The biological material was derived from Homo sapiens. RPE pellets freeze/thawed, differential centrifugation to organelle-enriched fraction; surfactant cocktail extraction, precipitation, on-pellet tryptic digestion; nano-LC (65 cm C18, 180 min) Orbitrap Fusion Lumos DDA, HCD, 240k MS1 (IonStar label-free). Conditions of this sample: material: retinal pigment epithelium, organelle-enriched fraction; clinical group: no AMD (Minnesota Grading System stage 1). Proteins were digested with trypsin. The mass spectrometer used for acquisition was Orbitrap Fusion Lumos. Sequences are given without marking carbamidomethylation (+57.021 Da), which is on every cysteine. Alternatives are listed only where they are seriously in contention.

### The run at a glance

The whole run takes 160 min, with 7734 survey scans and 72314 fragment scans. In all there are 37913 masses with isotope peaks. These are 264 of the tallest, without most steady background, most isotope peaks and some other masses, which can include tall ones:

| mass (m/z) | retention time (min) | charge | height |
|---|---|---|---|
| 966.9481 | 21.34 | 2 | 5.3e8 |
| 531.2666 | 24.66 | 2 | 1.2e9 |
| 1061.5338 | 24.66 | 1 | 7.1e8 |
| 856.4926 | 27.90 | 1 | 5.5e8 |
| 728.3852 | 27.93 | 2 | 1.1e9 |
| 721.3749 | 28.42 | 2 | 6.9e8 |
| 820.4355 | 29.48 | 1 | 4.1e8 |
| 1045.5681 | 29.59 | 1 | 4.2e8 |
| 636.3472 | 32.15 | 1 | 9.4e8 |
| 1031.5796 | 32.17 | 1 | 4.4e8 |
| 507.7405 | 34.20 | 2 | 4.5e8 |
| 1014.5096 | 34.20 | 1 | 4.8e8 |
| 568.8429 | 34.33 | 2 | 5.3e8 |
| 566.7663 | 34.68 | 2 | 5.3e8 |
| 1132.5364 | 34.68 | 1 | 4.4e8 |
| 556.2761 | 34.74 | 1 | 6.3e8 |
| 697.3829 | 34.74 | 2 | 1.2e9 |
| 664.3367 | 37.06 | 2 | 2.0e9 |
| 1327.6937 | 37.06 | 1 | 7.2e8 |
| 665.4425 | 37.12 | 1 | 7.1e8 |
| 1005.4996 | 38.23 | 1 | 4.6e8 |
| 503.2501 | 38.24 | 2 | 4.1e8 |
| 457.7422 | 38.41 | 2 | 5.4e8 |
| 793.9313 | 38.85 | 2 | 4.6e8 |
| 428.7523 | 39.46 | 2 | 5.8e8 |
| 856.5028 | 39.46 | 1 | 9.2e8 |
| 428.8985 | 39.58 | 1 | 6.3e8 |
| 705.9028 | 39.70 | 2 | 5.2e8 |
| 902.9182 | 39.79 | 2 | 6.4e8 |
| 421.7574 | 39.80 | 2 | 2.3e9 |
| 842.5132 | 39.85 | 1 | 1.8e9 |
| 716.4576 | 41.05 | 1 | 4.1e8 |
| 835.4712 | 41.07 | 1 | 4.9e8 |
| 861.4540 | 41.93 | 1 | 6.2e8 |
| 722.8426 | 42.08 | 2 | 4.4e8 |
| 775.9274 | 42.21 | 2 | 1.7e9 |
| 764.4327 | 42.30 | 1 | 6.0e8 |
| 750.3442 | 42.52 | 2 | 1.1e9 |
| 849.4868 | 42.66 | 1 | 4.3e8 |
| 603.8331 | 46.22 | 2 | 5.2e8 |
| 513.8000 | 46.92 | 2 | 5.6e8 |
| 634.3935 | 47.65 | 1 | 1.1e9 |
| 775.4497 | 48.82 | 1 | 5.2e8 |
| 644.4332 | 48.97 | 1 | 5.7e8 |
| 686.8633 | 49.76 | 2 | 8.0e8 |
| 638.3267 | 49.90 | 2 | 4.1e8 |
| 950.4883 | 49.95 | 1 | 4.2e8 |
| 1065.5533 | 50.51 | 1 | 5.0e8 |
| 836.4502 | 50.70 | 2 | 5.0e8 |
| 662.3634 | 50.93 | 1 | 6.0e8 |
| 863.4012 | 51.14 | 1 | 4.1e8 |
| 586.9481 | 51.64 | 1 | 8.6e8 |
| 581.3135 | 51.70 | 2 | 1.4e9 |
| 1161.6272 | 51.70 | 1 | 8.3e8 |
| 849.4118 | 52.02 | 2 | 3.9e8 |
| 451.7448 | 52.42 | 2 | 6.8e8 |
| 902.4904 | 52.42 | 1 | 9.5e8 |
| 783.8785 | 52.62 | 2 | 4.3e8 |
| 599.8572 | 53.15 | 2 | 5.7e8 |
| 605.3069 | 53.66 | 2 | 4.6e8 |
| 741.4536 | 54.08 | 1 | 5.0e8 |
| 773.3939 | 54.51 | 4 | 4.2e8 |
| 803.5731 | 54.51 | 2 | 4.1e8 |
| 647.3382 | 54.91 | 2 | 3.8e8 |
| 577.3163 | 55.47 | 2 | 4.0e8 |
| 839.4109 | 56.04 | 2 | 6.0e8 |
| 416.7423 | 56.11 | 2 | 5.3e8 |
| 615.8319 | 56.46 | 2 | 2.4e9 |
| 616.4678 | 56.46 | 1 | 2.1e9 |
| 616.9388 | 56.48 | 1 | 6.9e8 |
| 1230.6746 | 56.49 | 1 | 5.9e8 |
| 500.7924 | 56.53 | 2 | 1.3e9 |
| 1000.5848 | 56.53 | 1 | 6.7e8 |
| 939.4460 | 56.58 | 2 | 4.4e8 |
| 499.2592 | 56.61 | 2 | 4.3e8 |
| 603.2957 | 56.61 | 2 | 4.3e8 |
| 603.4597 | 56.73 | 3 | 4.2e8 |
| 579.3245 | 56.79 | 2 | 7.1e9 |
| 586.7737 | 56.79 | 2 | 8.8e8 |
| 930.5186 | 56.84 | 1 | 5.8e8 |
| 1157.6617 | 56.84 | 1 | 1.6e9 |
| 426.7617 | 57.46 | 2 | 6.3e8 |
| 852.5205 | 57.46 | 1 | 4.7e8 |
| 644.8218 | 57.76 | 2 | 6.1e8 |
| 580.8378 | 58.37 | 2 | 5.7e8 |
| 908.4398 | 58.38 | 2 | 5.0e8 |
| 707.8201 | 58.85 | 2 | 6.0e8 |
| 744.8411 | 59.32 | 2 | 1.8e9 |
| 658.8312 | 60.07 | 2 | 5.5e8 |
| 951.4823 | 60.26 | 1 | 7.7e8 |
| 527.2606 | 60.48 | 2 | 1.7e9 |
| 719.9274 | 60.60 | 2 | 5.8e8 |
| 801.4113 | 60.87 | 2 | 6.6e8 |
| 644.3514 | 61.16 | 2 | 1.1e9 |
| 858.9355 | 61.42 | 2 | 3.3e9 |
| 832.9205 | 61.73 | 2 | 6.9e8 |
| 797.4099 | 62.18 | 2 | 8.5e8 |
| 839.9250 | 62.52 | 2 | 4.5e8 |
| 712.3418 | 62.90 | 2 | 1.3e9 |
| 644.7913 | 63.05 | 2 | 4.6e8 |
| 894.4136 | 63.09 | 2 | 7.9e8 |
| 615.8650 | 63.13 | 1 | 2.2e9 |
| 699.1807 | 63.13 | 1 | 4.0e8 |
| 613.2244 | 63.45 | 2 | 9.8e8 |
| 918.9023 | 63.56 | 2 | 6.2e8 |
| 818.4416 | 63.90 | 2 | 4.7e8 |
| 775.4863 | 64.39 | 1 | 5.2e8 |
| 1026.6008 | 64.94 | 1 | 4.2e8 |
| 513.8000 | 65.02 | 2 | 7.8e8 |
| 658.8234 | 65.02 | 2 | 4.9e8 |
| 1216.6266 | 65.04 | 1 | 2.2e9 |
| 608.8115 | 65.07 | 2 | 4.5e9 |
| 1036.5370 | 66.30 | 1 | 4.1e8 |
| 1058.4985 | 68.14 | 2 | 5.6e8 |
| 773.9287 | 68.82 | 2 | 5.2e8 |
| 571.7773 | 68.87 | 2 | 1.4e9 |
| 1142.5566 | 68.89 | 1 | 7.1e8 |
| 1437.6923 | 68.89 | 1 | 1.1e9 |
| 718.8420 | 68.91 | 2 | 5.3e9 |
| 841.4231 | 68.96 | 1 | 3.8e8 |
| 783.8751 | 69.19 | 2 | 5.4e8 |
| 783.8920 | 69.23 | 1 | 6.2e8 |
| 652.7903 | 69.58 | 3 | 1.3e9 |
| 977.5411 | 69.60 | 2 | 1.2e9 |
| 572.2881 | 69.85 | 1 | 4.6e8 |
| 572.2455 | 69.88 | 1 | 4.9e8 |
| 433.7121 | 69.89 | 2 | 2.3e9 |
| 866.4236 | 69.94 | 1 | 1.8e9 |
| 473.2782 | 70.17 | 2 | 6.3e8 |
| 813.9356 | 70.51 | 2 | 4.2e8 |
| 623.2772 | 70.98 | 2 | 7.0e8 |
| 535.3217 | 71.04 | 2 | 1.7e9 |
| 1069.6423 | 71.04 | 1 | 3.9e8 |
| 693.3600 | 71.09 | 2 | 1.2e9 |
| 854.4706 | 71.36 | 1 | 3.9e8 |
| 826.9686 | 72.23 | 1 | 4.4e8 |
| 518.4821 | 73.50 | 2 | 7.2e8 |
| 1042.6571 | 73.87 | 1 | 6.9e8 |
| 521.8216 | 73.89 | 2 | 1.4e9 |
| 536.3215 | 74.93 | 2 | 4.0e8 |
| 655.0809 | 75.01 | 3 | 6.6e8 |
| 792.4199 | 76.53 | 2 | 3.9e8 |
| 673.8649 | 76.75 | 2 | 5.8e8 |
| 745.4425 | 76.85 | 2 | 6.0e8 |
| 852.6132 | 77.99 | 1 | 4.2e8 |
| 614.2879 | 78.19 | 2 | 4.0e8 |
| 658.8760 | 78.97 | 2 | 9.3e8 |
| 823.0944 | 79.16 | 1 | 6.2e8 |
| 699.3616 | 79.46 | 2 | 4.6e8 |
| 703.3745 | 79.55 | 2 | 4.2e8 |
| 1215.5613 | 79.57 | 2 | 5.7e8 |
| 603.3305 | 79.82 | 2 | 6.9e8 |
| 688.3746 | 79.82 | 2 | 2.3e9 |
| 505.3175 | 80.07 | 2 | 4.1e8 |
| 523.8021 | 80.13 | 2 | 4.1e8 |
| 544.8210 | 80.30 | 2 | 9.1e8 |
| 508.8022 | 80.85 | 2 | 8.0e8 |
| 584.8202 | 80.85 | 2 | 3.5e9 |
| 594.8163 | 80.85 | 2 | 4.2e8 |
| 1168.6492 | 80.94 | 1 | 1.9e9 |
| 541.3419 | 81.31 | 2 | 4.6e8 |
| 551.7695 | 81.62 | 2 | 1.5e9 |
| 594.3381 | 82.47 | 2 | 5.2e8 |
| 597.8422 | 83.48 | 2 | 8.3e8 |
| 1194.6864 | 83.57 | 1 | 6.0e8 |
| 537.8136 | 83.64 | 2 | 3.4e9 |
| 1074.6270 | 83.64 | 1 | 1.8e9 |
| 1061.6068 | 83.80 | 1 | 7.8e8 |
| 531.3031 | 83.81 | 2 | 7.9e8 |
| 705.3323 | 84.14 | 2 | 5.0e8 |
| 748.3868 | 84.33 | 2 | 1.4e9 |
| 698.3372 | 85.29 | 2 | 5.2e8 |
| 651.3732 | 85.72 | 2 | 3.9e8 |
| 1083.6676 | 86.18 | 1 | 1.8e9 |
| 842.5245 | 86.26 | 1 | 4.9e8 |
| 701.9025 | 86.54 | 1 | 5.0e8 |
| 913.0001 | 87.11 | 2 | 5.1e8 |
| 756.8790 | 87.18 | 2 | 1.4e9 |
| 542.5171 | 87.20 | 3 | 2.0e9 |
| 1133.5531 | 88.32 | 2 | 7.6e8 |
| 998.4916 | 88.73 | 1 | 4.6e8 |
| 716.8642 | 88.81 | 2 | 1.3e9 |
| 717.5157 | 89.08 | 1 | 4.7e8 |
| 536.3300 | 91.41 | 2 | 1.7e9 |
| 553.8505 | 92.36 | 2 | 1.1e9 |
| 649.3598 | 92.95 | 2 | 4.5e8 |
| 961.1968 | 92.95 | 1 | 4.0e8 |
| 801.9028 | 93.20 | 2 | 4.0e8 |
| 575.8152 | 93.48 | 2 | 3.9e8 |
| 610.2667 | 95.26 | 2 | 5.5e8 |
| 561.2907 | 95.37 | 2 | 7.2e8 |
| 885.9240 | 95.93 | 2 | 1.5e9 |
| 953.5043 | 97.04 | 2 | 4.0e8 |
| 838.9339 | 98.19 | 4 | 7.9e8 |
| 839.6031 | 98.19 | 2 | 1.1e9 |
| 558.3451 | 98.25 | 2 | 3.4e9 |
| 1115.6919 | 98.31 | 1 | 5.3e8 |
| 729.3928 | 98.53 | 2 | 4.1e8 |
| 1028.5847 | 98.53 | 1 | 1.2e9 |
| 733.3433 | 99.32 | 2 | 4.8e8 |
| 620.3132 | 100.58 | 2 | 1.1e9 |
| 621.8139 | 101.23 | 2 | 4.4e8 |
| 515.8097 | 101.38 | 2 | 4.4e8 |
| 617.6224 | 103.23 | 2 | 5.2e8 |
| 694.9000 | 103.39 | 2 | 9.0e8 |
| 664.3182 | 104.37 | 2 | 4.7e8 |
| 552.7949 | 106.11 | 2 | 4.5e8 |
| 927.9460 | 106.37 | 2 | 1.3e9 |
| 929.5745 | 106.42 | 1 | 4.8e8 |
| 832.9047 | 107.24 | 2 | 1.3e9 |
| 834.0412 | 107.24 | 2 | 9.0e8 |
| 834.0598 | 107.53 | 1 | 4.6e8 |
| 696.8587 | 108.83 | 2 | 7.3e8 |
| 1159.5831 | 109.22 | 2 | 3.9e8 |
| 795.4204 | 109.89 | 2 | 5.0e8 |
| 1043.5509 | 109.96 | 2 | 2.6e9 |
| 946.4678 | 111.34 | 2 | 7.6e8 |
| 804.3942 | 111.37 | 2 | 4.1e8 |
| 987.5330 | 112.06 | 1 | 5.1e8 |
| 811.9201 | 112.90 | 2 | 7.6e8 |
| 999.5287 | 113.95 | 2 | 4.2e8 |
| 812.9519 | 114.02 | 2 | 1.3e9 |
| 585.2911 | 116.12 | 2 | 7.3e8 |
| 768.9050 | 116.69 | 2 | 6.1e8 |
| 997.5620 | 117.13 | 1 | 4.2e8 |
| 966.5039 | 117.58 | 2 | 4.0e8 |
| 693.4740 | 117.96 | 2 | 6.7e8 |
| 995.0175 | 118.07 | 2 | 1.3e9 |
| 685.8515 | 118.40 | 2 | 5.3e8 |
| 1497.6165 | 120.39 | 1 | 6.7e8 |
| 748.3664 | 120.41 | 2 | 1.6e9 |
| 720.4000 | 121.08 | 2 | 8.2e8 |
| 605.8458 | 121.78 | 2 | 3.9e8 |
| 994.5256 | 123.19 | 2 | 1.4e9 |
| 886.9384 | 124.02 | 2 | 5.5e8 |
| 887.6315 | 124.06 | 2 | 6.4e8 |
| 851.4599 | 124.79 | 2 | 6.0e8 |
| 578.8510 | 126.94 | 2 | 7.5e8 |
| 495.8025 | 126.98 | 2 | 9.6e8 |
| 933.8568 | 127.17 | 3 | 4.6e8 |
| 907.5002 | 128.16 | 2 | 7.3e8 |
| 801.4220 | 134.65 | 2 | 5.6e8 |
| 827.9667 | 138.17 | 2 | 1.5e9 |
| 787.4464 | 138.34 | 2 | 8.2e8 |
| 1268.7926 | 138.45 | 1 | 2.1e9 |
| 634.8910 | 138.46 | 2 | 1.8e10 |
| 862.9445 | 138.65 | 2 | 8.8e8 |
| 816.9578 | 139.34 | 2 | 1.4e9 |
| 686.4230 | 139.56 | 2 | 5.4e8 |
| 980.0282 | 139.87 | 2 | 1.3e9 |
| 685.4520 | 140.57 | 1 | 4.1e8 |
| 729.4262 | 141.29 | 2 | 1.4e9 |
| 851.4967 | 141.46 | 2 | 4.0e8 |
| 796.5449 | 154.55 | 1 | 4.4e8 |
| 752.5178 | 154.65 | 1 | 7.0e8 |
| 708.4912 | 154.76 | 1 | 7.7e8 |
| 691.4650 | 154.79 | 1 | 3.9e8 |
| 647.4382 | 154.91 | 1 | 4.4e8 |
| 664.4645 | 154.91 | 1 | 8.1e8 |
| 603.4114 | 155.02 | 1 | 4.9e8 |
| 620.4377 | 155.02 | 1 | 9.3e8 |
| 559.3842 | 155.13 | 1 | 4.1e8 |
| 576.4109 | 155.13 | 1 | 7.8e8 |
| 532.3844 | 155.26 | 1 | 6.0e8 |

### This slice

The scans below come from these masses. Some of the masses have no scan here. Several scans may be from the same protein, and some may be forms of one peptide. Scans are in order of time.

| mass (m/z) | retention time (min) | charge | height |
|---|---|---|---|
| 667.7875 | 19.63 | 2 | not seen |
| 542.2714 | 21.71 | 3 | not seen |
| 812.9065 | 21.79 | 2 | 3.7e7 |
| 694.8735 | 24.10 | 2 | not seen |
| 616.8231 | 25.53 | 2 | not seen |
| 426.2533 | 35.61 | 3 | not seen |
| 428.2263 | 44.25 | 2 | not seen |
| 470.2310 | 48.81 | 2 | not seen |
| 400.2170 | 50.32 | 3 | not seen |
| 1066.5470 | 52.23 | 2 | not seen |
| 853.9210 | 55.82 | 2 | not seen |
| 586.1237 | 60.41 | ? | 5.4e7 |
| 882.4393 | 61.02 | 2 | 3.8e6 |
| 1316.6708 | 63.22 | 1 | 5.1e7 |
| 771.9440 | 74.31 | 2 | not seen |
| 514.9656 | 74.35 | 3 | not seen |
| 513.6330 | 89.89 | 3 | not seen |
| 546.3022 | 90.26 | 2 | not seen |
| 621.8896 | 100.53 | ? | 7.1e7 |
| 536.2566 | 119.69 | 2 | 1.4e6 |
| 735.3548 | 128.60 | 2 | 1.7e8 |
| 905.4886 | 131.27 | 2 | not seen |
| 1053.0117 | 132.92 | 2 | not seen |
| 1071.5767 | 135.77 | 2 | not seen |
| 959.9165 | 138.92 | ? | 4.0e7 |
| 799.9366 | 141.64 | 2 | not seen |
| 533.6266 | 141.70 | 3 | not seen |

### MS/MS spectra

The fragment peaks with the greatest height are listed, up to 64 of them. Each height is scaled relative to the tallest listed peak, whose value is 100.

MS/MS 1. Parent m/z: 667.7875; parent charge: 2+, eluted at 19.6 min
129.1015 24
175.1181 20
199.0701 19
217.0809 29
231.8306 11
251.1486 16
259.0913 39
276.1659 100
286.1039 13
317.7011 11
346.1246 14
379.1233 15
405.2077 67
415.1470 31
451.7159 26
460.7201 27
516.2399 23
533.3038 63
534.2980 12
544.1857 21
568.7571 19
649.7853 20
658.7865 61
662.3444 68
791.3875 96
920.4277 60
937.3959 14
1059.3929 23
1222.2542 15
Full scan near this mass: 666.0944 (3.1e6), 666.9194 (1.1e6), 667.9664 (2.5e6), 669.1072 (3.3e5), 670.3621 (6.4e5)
Peak assignments:
276.1659  y2
791.3875  y6
662.3444  y5
405.2077  y3
533.3038  y4
658.7865  precursor-H2O^2
920.4277  y7
259.0913  internal-EE
415.1470  b4
217.0809  internal-SE
460.7201  y7^2
451.7159  y7-H2O^2
1059.3929  b9
516.2399  y8-H2O^2
544.1857  b5
175.1181  y1
199.0701  b2
568.7571  y9^2
346.1246  internal-SEE
286.1039  b3
Potential peptides: {"[-17.0265]-QSSEEEEKETR": "99%"}
Source protein: Zinc transporter SLC39A7 (SLC39A7, Q92504)

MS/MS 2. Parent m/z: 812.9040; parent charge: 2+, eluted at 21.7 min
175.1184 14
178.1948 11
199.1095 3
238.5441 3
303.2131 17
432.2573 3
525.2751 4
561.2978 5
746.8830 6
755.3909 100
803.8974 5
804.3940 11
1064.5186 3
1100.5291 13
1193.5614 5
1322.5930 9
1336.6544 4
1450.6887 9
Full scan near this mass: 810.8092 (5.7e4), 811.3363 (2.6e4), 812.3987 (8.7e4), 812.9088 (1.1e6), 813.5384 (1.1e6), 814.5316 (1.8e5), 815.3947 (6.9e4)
Peak assignments:
755.3909  y13^2
303.2131  y2
175.1184  y1
1100.5291  y9
804.3940  precursor-NH3^2
1322.5930  b12
1450.6887  b13
746.8830  y13-NH3^2
1193.5614  b11
803.8974  precursor-H2O^2
561.2978  y4
525.2751  b5
1064.5186  b10
432.2573  y3
Potential peptides: {"DGPVRPQNAEEEKR": "90%"}
Source protein: Zinc transporter SLC39A7 (SLC39A7, Q92504)

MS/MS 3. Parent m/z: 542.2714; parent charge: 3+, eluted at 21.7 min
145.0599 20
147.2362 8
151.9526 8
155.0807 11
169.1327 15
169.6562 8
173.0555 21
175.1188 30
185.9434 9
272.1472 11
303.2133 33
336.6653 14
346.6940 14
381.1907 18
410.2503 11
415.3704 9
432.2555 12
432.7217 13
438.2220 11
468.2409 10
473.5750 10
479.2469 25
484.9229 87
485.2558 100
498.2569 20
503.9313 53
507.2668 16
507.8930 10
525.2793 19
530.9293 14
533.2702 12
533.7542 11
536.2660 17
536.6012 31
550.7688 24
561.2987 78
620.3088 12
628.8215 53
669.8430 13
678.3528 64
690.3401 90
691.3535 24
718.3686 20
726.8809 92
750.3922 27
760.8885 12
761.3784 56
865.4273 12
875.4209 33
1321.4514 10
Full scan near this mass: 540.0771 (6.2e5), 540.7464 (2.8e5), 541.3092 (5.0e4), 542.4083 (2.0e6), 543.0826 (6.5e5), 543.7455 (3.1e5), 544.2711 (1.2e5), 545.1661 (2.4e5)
Same neutral mass as scan 2, in a different charge state and at about the same time. The peaks in common include that scan's b5, y1, y2, y3 and y4.
Peak assignments:
485.2558  y12^3 isotope
726.8809  y12^2
690.3401  y5
484.9229  y12^3
561.2987  y4
678.3528  y11^2
761.3784  y6
628.8215  y10^2
503.9313  y13^3
303.2133  y2
875.4209  y7
536.6012  precursor-NH3^3
175.1188  y1
750.3922  b7
550.7688  y9^2
173.0555  b2
145.0599  a2
718.3686  y12-NH3^2
525.2793  b5
381.1907  y6^2
536.2660  precursor-H2O^3
507.2668  b5-H2O
336.6653  y5-H2O^2
669.8430  y11-NH3^2
432.7217  b8^2
432.2555  y3
620.3088  y10-NH3^2
410.2503  internal-GPVR
155.0807  internal-GP
272.1472  y4-H2O^2
468.2409  b9^2
Potential peptides: {"DGPVRPQNAEEEKR": "99%"}
Source protein: Zinc transporter SLC39A7 (SLC39A7, Q92504)

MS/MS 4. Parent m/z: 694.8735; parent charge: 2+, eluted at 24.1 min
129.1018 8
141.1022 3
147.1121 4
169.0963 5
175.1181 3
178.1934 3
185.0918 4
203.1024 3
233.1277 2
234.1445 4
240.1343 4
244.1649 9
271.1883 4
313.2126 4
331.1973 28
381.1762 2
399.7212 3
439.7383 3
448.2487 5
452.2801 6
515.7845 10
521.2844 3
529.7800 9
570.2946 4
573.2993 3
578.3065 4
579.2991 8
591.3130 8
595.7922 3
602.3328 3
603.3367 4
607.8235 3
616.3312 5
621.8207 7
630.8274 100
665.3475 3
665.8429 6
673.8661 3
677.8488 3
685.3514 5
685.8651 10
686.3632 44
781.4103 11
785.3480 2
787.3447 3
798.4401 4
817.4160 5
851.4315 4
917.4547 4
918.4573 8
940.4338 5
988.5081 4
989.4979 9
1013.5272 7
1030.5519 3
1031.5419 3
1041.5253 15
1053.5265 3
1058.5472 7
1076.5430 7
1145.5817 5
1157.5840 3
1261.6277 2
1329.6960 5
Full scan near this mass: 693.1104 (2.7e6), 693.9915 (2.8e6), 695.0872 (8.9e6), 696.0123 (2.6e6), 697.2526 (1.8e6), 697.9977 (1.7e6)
Peak assignments:
686.3632  precursor-NH3^2
331.1973  y3
1041.5253  b8-NH3
781.4103  b6-NH3
685.8651  precursor-H2O^2
529.7800  b8^2
129.1018  y1-H2O
591.3130  y5
621.8207  b10^2
1058.5472  b8
1076.5430  y9
448.2487  b7^2
851.4315  y7
234.1445  y2
313.2126  b2
147.1121  y1
578.3065  b9^2
798.4401  b6
1030.5519  a8
607.8235  y10-H2O^2
399.7212  b6^2
573.2993  y5-H2O
439.7383  b7-NH3^2
Potential peptides: {"RRPQPYPYPSK": "99%"}
Source protein: Thioredoxin-related transmembrane protein 1 (TMX1, Q9H3N1)

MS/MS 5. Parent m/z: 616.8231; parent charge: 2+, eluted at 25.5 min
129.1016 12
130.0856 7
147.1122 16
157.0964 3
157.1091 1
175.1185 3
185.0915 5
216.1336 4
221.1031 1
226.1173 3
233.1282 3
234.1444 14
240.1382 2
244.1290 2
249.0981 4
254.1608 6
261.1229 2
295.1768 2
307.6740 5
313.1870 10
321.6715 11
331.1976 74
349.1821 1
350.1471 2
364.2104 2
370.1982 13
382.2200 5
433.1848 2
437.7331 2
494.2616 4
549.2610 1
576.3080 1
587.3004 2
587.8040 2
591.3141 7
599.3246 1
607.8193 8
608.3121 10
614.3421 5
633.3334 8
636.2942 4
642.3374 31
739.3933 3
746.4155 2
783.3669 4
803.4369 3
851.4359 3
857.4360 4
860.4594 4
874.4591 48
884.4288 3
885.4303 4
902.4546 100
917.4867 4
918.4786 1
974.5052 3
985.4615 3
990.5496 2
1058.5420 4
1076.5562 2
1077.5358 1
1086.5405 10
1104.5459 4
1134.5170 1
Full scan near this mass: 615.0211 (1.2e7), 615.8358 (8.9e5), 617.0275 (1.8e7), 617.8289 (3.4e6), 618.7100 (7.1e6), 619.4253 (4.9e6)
Compared with scan 4, the neutral mass is about 156.10 Da lighter. The peaks in common include that scan's y1, y2, y3, y5, y7 and y9. Shifted by that mass, divided by the ion's charge: that scan's b6 to 642.3374 (b5 here), b6^2 to 321.6715 (b5^2 here), b7^2 to 370.1982 (b6^2 here), b8 to 902.4546 (b7 here).
Peak assignments:
902.4546  b7
331.1976  y3
874.4591  a7
642.3374  b5
147.1122  y1
234.1444  y2
370.1982  b6^2
129.1016  y1-H2O
321.6715  b5^2
1086.5405  b9
313.1870  y3-H2O
608.3121  precursor-NH3^2
607.8193  precursor-H2O^2
130.0856  y1-NH3
591.3141  y5
254.1608  b2
382.2200  b3
614.3421  a5
185.0915  internal-PS
1058.5420  y9-H2O
216.1336  y2-H2O
494.2616  y4
885.4303  b7-NH3
233.1282  internal-PY-CO
851.4359  y7
157.0964  internal-PS-CO
739.3933  b6
226.1173  internal-PQ
1076.5562  y9
261.1229  internal-PY
364.2104  b3-H2O
Potential peptides: {"RPQPYPYPSK": "99%"}
Source protein: Thioredoxin-related transmembrane protein 1 (TMX1, Q9H3N1)

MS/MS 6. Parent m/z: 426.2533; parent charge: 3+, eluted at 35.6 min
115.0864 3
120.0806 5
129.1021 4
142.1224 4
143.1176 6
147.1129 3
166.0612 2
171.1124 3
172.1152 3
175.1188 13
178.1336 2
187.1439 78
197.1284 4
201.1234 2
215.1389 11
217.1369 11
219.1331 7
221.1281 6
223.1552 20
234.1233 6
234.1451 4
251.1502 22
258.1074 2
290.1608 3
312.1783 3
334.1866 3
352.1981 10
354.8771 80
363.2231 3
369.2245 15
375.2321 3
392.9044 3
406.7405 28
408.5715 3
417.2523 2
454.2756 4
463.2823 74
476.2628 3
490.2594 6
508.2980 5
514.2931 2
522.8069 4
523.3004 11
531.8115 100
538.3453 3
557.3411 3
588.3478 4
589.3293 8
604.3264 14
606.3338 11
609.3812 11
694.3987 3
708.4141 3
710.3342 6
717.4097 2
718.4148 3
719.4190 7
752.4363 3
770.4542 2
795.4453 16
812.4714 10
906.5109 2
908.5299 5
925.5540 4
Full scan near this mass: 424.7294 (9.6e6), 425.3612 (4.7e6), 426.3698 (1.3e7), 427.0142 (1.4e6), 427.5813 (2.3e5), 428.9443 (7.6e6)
Peak assignments:
531.8115  y9^2
354.8771  y9^3
187.1439  a2
463.2823  y8^2
406.7405  y7^2
251.1502  internal-IH
223.1552  internal-IH-CO
795.4453  y7-NH3
369.2245  y3
175.1188  y1
215.1389  b2
523.3004  y9-NH3^2
812.4714  y7
352.1981  b3
508.2980  y4-NH3
908.5299  b8
588.3478  y10^2
925.5540  y8
197.1284  b2-H2O
454.2756  y8-H2O^2
522.8069  y9-H2O^2
752.4363  b7
708.4141  y6-NH3
334.1866  b3-H2O
363.2231  y6^2
201.1234  internal-LS
Potential peptides: {"TIHLSSIRPPR": "99%"}
Source protein: Staphylococcal nuclease domain-containing protein 1 (SND1, Q7KZF4)

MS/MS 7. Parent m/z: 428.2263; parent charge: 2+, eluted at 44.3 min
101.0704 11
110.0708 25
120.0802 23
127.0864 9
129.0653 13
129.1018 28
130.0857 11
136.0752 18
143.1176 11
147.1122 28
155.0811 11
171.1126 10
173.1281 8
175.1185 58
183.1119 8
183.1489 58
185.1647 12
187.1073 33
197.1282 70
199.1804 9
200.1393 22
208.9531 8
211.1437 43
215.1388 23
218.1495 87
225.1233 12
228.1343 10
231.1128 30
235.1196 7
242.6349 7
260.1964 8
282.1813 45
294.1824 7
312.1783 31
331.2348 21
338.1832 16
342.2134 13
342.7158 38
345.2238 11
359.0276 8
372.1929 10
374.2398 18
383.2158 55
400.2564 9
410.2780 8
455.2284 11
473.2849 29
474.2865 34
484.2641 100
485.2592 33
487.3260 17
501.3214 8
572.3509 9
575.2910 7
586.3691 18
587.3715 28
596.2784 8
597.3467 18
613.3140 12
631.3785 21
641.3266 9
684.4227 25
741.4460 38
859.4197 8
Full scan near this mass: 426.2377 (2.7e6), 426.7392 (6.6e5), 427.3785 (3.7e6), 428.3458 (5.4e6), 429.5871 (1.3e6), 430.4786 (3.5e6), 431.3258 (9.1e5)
Peak assignments:
484.2641  y4
175.1185  y1
383.2158  y3
312.1783  y2
231.1128  a2
110.0708  Imm-H
120.0802  Imm-F
597.3467  y5
455.2284  b4-H2O
101.0704  Imm-Q
372.1929  b3
242.6349  y4^2
Potential peptides: {"[-17.0265]-QFLTAHR": "99%"}
Source protein: Protoporphyrinogen oxidase (PPOX, P50336)

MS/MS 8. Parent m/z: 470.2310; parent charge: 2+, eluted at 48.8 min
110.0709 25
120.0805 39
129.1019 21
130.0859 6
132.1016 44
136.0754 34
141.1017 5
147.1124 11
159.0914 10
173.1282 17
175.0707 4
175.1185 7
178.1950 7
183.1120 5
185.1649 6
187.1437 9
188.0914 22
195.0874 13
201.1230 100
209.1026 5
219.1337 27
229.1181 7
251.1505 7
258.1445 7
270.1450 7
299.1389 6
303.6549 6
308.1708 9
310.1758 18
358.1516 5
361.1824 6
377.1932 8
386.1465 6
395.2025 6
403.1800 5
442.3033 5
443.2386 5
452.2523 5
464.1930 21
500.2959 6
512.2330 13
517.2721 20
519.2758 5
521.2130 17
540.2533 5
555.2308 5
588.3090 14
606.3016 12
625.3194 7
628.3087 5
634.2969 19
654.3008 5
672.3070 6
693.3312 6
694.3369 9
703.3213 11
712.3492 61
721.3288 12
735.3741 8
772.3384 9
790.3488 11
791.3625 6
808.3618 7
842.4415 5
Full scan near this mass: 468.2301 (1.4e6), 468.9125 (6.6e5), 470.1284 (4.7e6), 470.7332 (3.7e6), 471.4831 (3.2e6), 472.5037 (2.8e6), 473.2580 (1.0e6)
Peak assignments:
201.1230  y2-H2O
132.1016  y1
136.0754  Imm-Y
219.1337  y2
110.0709  Imm-H
464.1930  b3
634.2969  b5
521.2130  b4
721.3288  b6
606.3016  a5
703.3213  b6-H2O
790.3488  b7-H2O
308.1708  internal-HGL
258.1445  internal-GLS
808.3618  b7
299.1389  a2
395.2025  internal-HGLS
693.3312  a6
358.1516  internal-YHG
Potential peptides: {"YYHGLSSL": "98%"}
Source protein: Coiled-coil-helix-coiled-coil-helix domain-containing protein 10, mitochondrial (CHCHD10, Q8WYQ3)

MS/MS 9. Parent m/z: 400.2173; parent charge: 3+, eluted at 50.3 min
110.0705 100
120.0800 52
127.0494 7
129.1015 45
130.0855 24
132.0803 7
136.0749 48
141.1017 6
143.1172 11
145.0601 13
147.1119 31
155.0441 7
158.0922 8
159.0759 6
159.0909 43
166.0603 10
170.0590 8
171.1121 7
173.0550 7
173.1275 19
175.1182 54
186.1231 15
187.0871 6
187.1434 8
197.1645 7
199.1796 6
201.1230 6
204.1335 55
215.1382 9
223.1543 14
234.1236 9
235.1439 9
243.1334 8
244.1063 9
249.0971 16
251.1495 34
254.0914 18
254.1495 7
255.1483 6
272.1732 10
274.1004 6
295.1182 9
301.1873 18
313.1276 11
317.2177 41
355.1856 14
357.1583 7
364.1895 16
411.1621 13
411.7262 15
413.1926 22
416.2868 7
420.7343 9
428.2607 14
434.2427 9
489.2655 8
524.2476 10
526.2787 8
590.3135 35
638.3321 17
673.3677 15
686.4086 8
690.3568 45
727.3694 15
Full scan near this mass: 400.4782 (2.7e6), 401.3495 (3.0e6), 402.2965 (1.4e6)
Peak assignments:
110.0705  Imm-H
204.1335  y2
120.0800  Imm-F
129.1015  y1-H2O
317.2177  y3
147.1119  y1
130.0855  y1-NH3
413.1926  b3
673.3677  y6
186.1231  y2-H2O
526.2787  b4
416.2868  y4
357.1583  internal-PCV
Potential peptides: {"FQHLPCVLGK": "99%"}
Source protein: E3 ubiquitin-protein ligase TRIM4 (TRIM4, Q9C037)

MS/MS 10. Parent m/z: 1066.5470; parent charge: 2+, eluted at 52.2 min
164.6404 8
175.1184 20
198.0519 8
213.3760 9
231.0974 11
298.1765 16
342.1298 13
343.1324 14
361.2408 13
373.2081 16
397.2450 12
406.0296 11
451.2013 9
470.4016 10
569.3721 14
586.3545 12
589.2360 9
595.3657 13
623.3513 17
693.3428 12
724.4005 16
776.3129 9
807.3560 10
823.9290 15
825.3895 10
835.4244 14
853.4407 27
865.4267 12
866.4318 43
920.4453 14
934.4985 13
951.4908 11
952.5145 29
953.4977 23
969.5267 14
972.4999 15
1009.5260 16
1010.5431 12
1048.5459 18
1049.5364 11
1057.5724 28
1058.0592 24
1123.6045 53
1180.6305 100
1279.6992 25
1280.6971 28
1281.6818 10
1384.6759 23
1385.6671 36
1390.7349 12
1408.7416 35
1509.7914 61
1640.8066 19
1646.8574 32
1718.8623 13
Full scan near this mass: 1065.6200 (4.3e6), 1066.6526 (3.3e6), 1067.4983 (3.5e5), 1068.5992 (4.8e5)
Peak assignments: -
Potential peptides: not identified
Seems to contain ions of: ITTVAHTEVGPGPESSPVVVR/2 at m/z 1066.57, with y1 175.1184, b6 623.3513, b7 724.4005, b8 853.4407, b9 952.5145, b10 1009.5260, y11 1123.6045, y12 1180.6305, y13 1279.6992, y14 1408.7416, y15 1509.7914, y16 1646.8574

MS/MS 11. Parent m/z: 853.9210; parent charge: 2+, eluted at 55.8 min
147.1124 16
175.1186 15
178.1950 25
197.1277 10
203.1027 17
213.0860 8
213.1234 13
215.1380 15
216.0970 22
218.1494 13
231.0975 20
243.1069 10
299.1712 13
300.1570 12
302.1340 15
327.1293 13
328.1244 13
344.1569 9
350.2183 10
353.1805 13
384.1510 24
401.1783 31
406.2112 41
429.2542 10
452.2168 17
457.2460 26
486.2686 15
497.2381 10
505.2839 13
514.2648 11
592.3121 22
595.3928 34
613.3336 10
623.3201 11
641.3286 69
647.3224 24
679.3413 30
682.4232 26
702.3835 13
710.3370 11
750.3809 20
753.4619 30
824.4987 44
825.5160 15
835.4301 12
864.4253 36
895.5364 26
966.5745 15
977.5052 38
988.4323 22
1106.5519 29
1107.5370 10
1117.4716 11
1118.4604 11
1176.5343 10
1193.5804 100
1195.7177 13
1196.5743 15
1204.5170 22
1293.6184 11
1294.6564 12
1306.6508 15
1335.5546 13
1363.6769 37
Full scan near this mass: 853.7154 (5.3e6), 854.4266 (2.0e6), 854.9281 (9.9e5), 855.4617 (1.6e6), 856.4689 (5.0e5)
Peak assignments:
1193.5804  y12
406.2112  y4
977.5052  y10
1363.6769  y14
864.4253  y9
401.1783  b4
679.3413  y7
1106.5519  y11
384.1510  b4-NH3
592.3121  y6
216.0970  b2
750.3809  y8
147.1124  y1
1306.6508  y13
486.2686  a5
505.2839  y5
218.1494  y2
299.1712  internal-QGI
327.1293  b3-NH3
514.2648  b5
243.1069  internal-NQ
497.2381  b5-NH3
344.1569  b3
Potential peptides: {"TNQGISELNASSVGMAK": "99%"}
Source protein: Phosphorylase b kinase regulatory subunit alpha, skeletal muscle isoform (PHKA1, P46020)
Probable co-eluting peptide: EIQMSEYDAATYER/2 at m/z 853.37, with y1 175.1186, y8 988.4323, y9 1117.4716, y10 1204.5170, y11 1335.5546

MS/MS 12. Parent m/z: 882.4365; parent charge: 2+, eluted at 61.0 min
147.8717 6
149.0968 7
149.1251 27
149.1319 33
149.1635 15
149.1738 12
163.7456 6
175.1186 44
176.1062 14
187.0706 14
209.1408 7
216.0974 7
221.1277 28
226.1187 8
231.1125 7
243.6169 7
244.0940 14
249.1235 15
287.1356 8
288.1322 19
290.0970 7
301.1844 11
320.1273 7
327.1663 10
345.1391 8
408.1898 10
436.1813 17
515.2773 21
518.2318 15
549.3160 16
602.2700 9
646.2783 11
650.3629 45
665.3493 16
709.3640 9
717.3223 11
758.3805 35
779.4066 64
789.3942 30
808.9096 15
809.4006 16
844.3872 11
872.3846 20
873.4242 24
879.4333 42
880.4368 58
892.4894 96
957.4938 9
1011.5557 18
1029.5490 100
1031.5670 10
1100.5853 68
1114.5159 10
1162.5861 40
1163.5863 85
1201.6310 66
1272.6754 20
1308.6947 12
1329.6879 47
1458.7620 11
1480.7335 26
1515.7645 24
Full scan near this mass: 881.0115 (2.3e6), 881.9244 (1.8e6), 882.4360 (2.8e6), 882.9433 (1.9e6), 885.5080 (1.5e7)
Peak assignments:
1029.5490  y9
892.4894  y8
1100.5853  y10
1201.6310  y11
779.4066  y7
1329.6879  y13
650.3629  y6
175.1186  y1
758.3805  y15^2
221.1277  a2
873.4242  precursor-H2O^2
1515.7645  y15
515.2773  y9^2
872.3846  b9
1272.6754  y12
288.1322  b3-H2O
549.3160  y5
665.3493  y13^2
808.9096  y16^2
249.1235  b2
187.0706  internal-GE
244.0940  internal-GEG
717.3223  b8-H2O
646.2783  b7-H2O
1114.5159  b11
345.1391  internal-TGEG
216.0974  internal-TGG
231.1125  b2-H2O
Potential peptides: {"FTGEGATAHLETGGFIR": "99%"}
Source protein: Choline dehydrogenase, mitochondrial (CHDH, Q8NE62)

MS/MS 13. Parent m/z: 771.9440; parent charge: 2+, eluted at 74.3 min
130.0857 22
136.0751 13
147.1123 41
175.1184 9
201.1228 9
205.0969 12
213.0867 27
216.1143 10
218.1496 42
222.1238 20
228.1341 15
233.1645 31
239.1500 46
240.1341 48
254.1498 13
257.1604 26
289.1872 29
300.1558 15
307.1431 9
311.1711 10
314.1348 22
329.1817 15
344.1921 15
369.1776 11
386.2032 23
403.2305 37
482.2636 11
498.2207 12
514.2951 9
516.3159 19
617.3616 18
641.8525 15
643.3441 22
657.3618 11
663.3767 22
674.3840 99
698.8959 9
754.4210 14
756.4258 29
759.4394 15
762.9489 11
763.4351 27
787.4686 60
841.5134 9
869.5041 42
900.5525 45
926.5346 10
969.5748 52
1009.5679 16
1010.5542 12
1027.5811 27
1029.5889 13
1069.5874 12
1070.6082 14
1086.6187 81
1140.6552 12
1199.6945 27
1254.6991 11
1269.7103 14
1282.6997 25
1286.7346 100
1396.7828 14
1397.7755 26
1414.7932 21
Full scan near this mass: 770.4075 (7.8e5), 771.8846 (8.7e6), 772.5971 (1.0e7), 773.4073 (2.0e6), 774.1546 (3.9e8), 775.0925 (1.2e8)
Peak assignments:
1286.7346  y13
674.3840  y7
1086.6187  y11
787.4686  y8
240.1341  b2-NH3
239.1500  b2-H2O
900.5525  y9
869.5041  b8
218.1496  y2
147.1123  y1
403.2305  y4
289.1872  y3
756.4258  b7
1199.6945  y12
763.4351  precursor-NH3^2
1027.5811  b10
257.1604  b2
1397.7755  y14-NH3
386.2032  y4-NH3
130.0857  y1-NH3
663.3767  b13^2
643.3441  b6
1414.7932  y14
516.3159  y5
617.3616  y6
1009.5679  b10-H2O
329.1817  y7-NH3^2
344.1921  b3
228.1341  internal-LN
300.1558  internal-LGE
1396.7828  b14
1269.7103  y13-NH3
1029.5889  y10
1010.5542  b10-NH3
1069.5874  y11-NH3
1140.6552  b11
762.9489  precursor-H2O^2
657.3618  y7-NH3
1254.6991  b12
926.5346  b9
514.2951  b5
841.5134  a8
698.8959  b14^2
201.1228  y2-NH3
Potential peptides: {"KQSLGELIGTLNAAK": "99%"}
Source protein: Triosephosphate isomerase (TPI1, P60174)

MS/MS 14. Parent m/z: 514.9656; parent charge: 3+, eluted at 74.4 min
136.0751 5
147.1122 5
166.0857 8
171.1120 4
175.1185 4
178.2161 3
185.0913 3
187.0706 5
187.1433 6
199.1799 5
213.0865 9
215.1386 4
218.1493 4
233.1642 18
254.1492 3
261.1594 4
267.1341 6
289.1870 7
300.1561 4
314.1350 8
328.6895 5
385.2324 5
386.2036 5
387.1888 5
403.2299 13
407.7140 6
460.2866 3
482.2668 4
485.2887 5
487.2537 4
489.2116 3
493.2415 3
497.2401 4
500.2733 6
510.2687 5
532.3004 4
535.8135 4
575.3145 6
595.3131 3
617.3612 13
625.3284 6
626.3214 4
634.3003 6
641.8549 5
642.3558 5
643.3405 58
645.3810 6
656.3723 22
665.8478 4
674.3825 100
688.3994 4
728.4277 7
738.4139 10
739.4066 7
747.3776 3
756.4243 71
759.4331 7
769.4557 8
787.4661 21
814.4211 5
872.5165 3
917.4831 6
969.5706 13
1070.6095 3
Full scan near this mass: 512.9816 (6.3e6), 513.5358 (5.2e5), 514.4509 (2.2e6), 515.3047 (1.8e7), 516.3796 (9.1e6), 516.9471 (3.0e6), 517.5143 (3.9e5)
The same neutral mass as scan 13, in a different charge state and at about the same time. The peaks in common include scan 13's b7, y1, y2, y3, y4, y6, y7 and y8.
Peak assignments:
674.3825  y7
756.4243  b7
643.3405  b6
656.3723  y7-H2O
787.4661  y8
403.2299  y4
617.3612  y6
738.4139  b7-H2O
769.4557  y8-H2O
728.4277  a7
289.1870  y3
187.1433  internal-TL-CO
625.3284  b6-H2O
387.1888  internal-SLGE
147.1122  y1
385.2324  y8-H2O^2
328.6895  y7-H2O^2
386.2036  y4-NH3
187.0706  internal-GE
218.1493  y2
171.1120  internal-LG
300.1561  internal-LGE
215.1386  internal-TL
Potential peptides: {"KQSLGELIGTLNAAK": "99%"}
Source protein: Triosephosphate isomerase (TPI1, P60174)

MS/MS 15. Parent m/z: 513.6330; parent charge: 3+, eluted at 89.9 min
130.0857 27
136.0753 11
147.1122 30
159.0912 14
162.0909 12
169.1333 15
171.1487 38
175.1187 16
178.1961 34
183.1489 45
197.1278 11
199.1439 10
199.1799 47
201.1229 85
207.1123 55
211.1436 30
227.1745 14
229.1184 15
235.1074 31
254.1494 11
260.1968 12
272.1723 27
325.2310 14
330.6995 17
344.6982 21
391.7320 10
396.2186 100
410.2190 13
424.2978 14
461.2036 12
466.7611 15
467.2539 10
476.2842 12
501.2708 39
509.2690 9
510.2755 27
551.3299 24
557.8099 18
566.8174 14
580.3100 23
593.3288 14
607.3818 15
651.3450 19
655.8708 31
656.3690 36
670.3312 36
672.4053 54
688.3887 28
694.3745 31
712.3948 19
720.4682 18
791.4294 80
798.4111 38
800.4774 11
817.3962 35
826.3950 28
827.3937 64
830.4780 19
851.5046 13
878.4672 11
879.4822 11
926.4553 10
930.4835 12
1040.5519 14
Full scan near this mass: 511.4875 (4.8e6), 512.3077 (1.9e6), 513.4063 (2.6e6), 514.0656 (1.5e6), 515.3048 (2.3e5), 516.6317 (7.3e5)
Peak assignments:
501.2708  b9-H2O^2
147.1122  y1
688.3887  b6
510.2755  b9^2
130.0857  y1-NH3
551.3299  b5
344.6982  b6^2
557.8099  b10-H2O^2
720.4682  y6
466.7611  b8^2
607.3818  y5
566.8174  b10^2
851.5046  y7
410.2190  b7^2
260.1968  y2
Potential peptides: {"RPPLSHMISLFIK": "99%"}
Source protein: Transmembrane protein 94 (TMEM94, Q12767)

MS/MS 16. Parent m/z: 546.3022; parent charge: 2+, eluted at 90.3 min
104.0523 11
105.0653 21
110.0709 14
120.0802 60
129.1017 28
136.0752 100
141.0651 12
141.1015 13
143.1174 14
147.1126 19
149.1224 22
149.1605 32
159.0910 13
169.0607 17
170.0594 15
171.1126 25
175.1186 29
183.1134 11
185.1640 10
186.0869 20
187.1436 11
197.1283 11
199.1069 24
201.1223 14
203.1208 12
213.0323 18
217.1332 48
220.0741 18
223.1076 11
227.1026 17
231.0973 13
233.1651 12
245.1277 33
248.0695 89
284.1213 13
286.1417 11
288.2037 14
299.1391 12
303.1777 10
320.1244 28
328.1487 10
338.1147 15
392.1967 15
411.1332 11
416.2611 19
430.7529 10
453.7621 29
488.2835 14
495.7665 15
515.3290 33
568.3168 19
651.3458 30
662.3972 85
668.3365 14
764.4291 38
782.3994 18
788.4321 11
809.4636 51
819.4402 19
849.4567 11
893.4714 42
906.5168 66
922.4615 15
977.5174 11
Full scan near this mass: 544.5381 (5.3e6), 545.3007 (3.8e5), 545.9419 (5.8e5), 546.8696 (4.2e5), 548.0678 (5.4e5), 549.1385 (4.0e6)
Peak assignments:
662.3972  y5
906.5168  y7
120.0802  Imm-F
809.4636  y6
515.3290  y4
175.1186  y1
453.7621  y7^2
186.0869  b2
416.2611  y3
169.0607  b2-NH3
392.1967  internal-PFF
488.2835  internal-FVLQ
303.1777  y2
Potential peptides: {"ANPFFVLQR": "99%"}
Source protein: TBC1 domain family member 9B (TBC1D9B, Q66K14)

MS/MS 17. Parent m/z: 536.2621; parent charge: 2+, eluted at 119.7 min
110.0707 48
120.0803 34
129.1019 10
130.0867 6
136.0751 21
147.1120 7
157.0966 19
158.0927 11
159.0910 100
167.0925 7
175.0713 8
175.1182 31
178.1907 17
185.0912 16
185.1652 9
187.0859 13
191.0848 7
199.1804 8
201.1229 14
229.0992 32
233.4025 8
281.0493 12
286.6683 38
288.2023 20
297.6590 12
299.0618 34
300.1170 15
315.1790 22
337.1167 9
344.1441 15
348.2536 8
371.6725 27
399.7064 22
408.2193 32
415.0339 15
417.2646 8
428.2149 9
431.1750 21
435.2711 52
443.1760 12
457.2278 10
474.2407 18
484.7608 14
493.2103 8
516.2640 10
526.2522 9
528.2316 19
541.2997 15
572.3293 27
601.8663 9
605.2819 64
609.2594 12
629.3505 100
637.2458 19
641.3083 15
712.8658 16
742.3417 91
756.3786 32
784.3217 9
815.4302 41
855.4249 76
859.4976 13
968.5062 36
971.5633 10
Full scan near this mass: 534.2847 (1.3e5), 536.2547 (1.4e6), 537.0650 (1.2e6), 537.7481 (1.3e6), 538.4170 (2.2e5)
Peak assignments: -
Potential peptides: no reliable match

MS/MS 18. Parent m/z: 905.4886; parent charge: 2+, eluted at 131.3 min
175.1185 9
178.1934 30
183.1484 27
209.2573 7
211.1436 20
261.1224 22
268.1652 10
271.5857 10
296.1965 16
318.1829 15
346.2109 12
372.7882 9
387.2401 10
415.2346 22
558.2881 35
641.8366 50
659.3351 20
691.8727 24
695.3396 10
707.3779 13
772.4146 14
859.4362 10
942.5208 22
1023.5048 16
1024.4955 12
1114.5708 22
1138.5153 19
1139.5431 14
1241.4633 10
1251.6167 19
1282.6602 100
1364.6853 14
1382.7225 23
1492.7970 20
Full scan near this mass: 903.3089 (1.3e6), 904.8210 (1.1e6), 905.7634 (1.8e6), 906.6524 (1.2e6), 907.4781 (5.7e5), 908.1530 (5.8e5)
Peak assignments:
1282.6602  y13
641.8366  y13^2
558.2881  y5
183.1484  internal-PL-CO
1114.5708  y11
942.5208  y9
415.2346  b4
1492.7970  y15
659.3351  y6
211.1436  internal-PL
318.1829  b3
772.4146  y7
346.2109  y3
387.2401  a4
Potential peptides: {"GIFPLPAGDGLLTPDAQK": "99%"}
Source protein: C-Jun-amino-terminal kinase-interacting protein 4 (SPAG9, O60271)

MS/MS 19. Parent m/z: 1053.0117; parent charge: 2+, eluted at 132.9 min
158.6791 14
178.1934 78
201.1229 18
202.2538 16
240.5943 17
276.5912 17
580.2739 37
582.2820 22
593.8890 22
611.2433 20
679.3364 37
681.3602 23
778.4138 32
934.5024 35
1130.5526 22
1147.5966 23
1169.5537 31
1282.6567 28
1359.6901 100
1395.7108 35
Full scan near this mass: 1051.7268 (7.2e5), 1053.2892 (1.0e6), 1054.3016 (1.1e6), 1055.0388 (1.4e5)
Peak assignments: -
Potential peptides: no peptide assigned

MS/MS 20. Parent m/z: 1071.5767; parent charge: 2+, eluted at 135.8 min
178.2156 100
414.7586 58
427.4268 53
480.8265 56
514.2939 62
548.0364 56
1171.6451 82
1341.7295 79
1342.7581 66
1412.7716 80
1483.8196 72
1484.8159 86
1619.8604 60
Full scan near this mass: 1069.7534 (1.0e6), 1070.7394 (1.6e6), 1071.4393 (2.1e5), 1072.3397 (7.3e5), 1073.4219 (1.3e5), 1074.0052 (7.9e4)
Peak assignments:
1171.6451  y9
1412.7716  y12
1341.7295  b12
Potential peptides: {"HMISFLLGASRQNNQIRR selected as M+1": "35%"}
Source protein: Ubiquitin carboxyl-terminal hydrolase 24 (USP24, Q9UPU5), if the peptide is right

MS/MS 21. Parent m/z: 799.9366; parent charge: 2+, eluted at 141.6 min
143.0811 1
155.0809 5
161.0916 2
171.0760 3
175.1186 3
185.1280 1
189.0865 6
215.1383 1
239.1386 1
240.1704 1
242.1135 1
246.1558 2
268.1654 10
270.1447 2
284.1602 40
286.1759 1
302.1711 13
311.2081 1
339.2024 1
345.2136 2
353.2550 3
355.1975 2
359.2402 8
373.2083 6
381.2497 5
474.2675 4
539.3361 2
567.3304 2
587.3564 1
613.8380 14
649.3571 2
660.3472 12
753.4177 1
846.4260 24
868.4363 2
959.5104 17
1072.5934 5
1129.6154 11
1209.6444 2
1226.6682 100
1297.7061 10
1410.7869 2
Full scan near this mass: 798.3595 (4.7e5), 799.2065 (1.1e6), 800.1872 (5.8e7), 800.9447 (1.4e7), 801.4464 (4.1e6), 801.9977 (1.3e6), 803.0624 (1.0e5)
Peak assignments:
1226.6682  y10
284.1602  b3-H2O
846.4260  y6
959.5104  y7
613.8380  y10^2
302.1711  b3
660.3472  y5
1129.6154  y9
268.1654  internal-PGL
1297.7061  y11
359.2402  y3
373.2083  b4
189.0865  b2
1072.5934  y8
155.0809  internal-PG
381.2497  internal-PGLL
474.2675  y4
171.0760  b2-H2O
175.1186  y1
355.1975  b4-H2O
649.3571  y11^2
567.3304  internal-PGLLW
1209.6444  y10-NH3
161.0916  a2
1410.7869  y12
246.1558  y2
345.2136  a4
185.1280  internal-LA
339.2024  internal-LAPG
215.1383  internal-TL
286.1759  internal-TLA
Potential peptides: {"STLAPGLLWWDLAR": "99%"}
Source protein: Sodium/iodide cotransporter (SLC5A5, Q92911)

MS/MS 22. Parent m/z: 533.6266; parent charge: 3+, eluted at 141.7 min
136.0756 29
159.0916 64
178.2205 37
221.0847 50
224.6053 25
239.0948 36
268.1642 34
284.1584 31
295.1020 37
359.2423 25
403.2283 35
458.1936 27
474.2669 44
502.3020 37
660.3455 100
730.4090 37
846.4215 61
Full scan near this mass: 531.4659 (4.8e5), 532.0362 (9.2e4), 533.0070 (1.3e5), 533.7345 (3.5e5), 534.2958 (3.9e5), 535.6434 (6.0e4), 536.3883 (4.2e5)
Same neutral mass as scan 21, at another charge and at about the same time. Shared peaks include that scan's y3, y4, y5 and y6.
Peak assignments:
660.3455  y5
159.0916  Imm-W
846.4215  y6
474.2669  y4
268.1642  internal-PGL
284.1584  b3-H2O
359.2423  y3
Potential peptides: {"STLAPGLLWWDLAR": "90%"}
Source protein: Sodium/iodide cotransporter (SLC5A5, Q92911)

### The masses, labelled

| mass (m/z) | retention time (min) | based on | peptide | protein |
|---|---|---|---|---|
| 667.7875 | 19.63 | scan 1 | [-17.0265]-QSSEEEEKETR | SLC39A7 |
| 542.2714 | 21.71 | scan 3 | DGPVRPQNAEEEKR | SLC39A7 |
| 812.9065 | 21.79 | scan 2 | DGPVRPQNAEEEKR | SLC39A7 |
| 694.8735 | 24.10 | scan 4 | RRPQPYPYPSK | TMX1 |
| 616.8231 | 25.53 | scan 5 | RPQPYPYPSK | TMX1 |
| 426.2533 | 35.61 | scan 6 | TIHLSSIRPPR | SND1 |
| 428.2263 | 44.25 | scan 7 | [-17.0265]-QFLTAHR | PPOX |
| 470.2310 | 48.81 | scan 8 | YYHGLSSL | CHCHD10 |
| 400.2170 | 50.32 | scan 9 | FQHLPCVLGK | TRIM4 |
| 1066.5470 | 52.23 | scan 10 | no label | - |
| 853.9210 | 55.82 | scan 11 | TNQGISELNASSVGMAK | PHKA1 |
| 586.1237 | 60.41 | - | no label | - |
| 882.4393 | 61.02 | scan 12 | FTGEGATAHLETGGFIR | CHDH |
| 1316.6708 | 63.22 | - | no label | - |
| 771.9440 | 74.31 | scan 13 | KQSLGELIGTLNAAK | TPI1 |
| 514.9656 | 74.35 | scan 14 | KQSLGELIGTLNAAK | TPI1 |
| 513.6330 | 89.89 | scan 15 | RPPLSHMISLFIK | TMEM94 |
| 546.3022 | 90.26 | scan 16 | ANPFFVLQR | TBC1D9B |
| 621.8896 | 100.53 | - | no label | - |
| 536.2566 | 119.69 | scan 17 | no label | - |
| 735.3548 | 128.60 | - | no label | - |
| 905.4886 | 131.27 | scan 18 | GIFPLPAGDGLLTPDAQK | SPAG9 |
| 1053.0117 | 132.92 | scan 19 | no label | - |
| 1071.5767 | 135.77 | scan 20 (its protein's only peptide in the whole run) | HMISFLLGASRQNNQIRR selected as M+1 (only a guess) | USP24, if the peptide is right (rests on one peptide) |
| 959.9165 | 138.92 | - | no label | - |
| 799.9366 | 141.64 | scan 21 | STLAPGLLWWDLAR | SLC5A5 |
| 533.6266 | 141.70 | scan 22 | STLAPGLLWWDLAR | SLC5A5 |

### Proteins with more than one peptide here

- Scans 1, 2 and 3: 2 peptides of Zinc transporter SLC39A7 (SLC39A7, Q92504). These scans cover residues 274-284 and 298-311 of its 469 residues.
- Scans 4 and 5: 2 peptides of Thioredoxin-related transmembrane protein 1 (TMX1, Q9H3N1). These scans cover residues 212-222 of its 280 residues.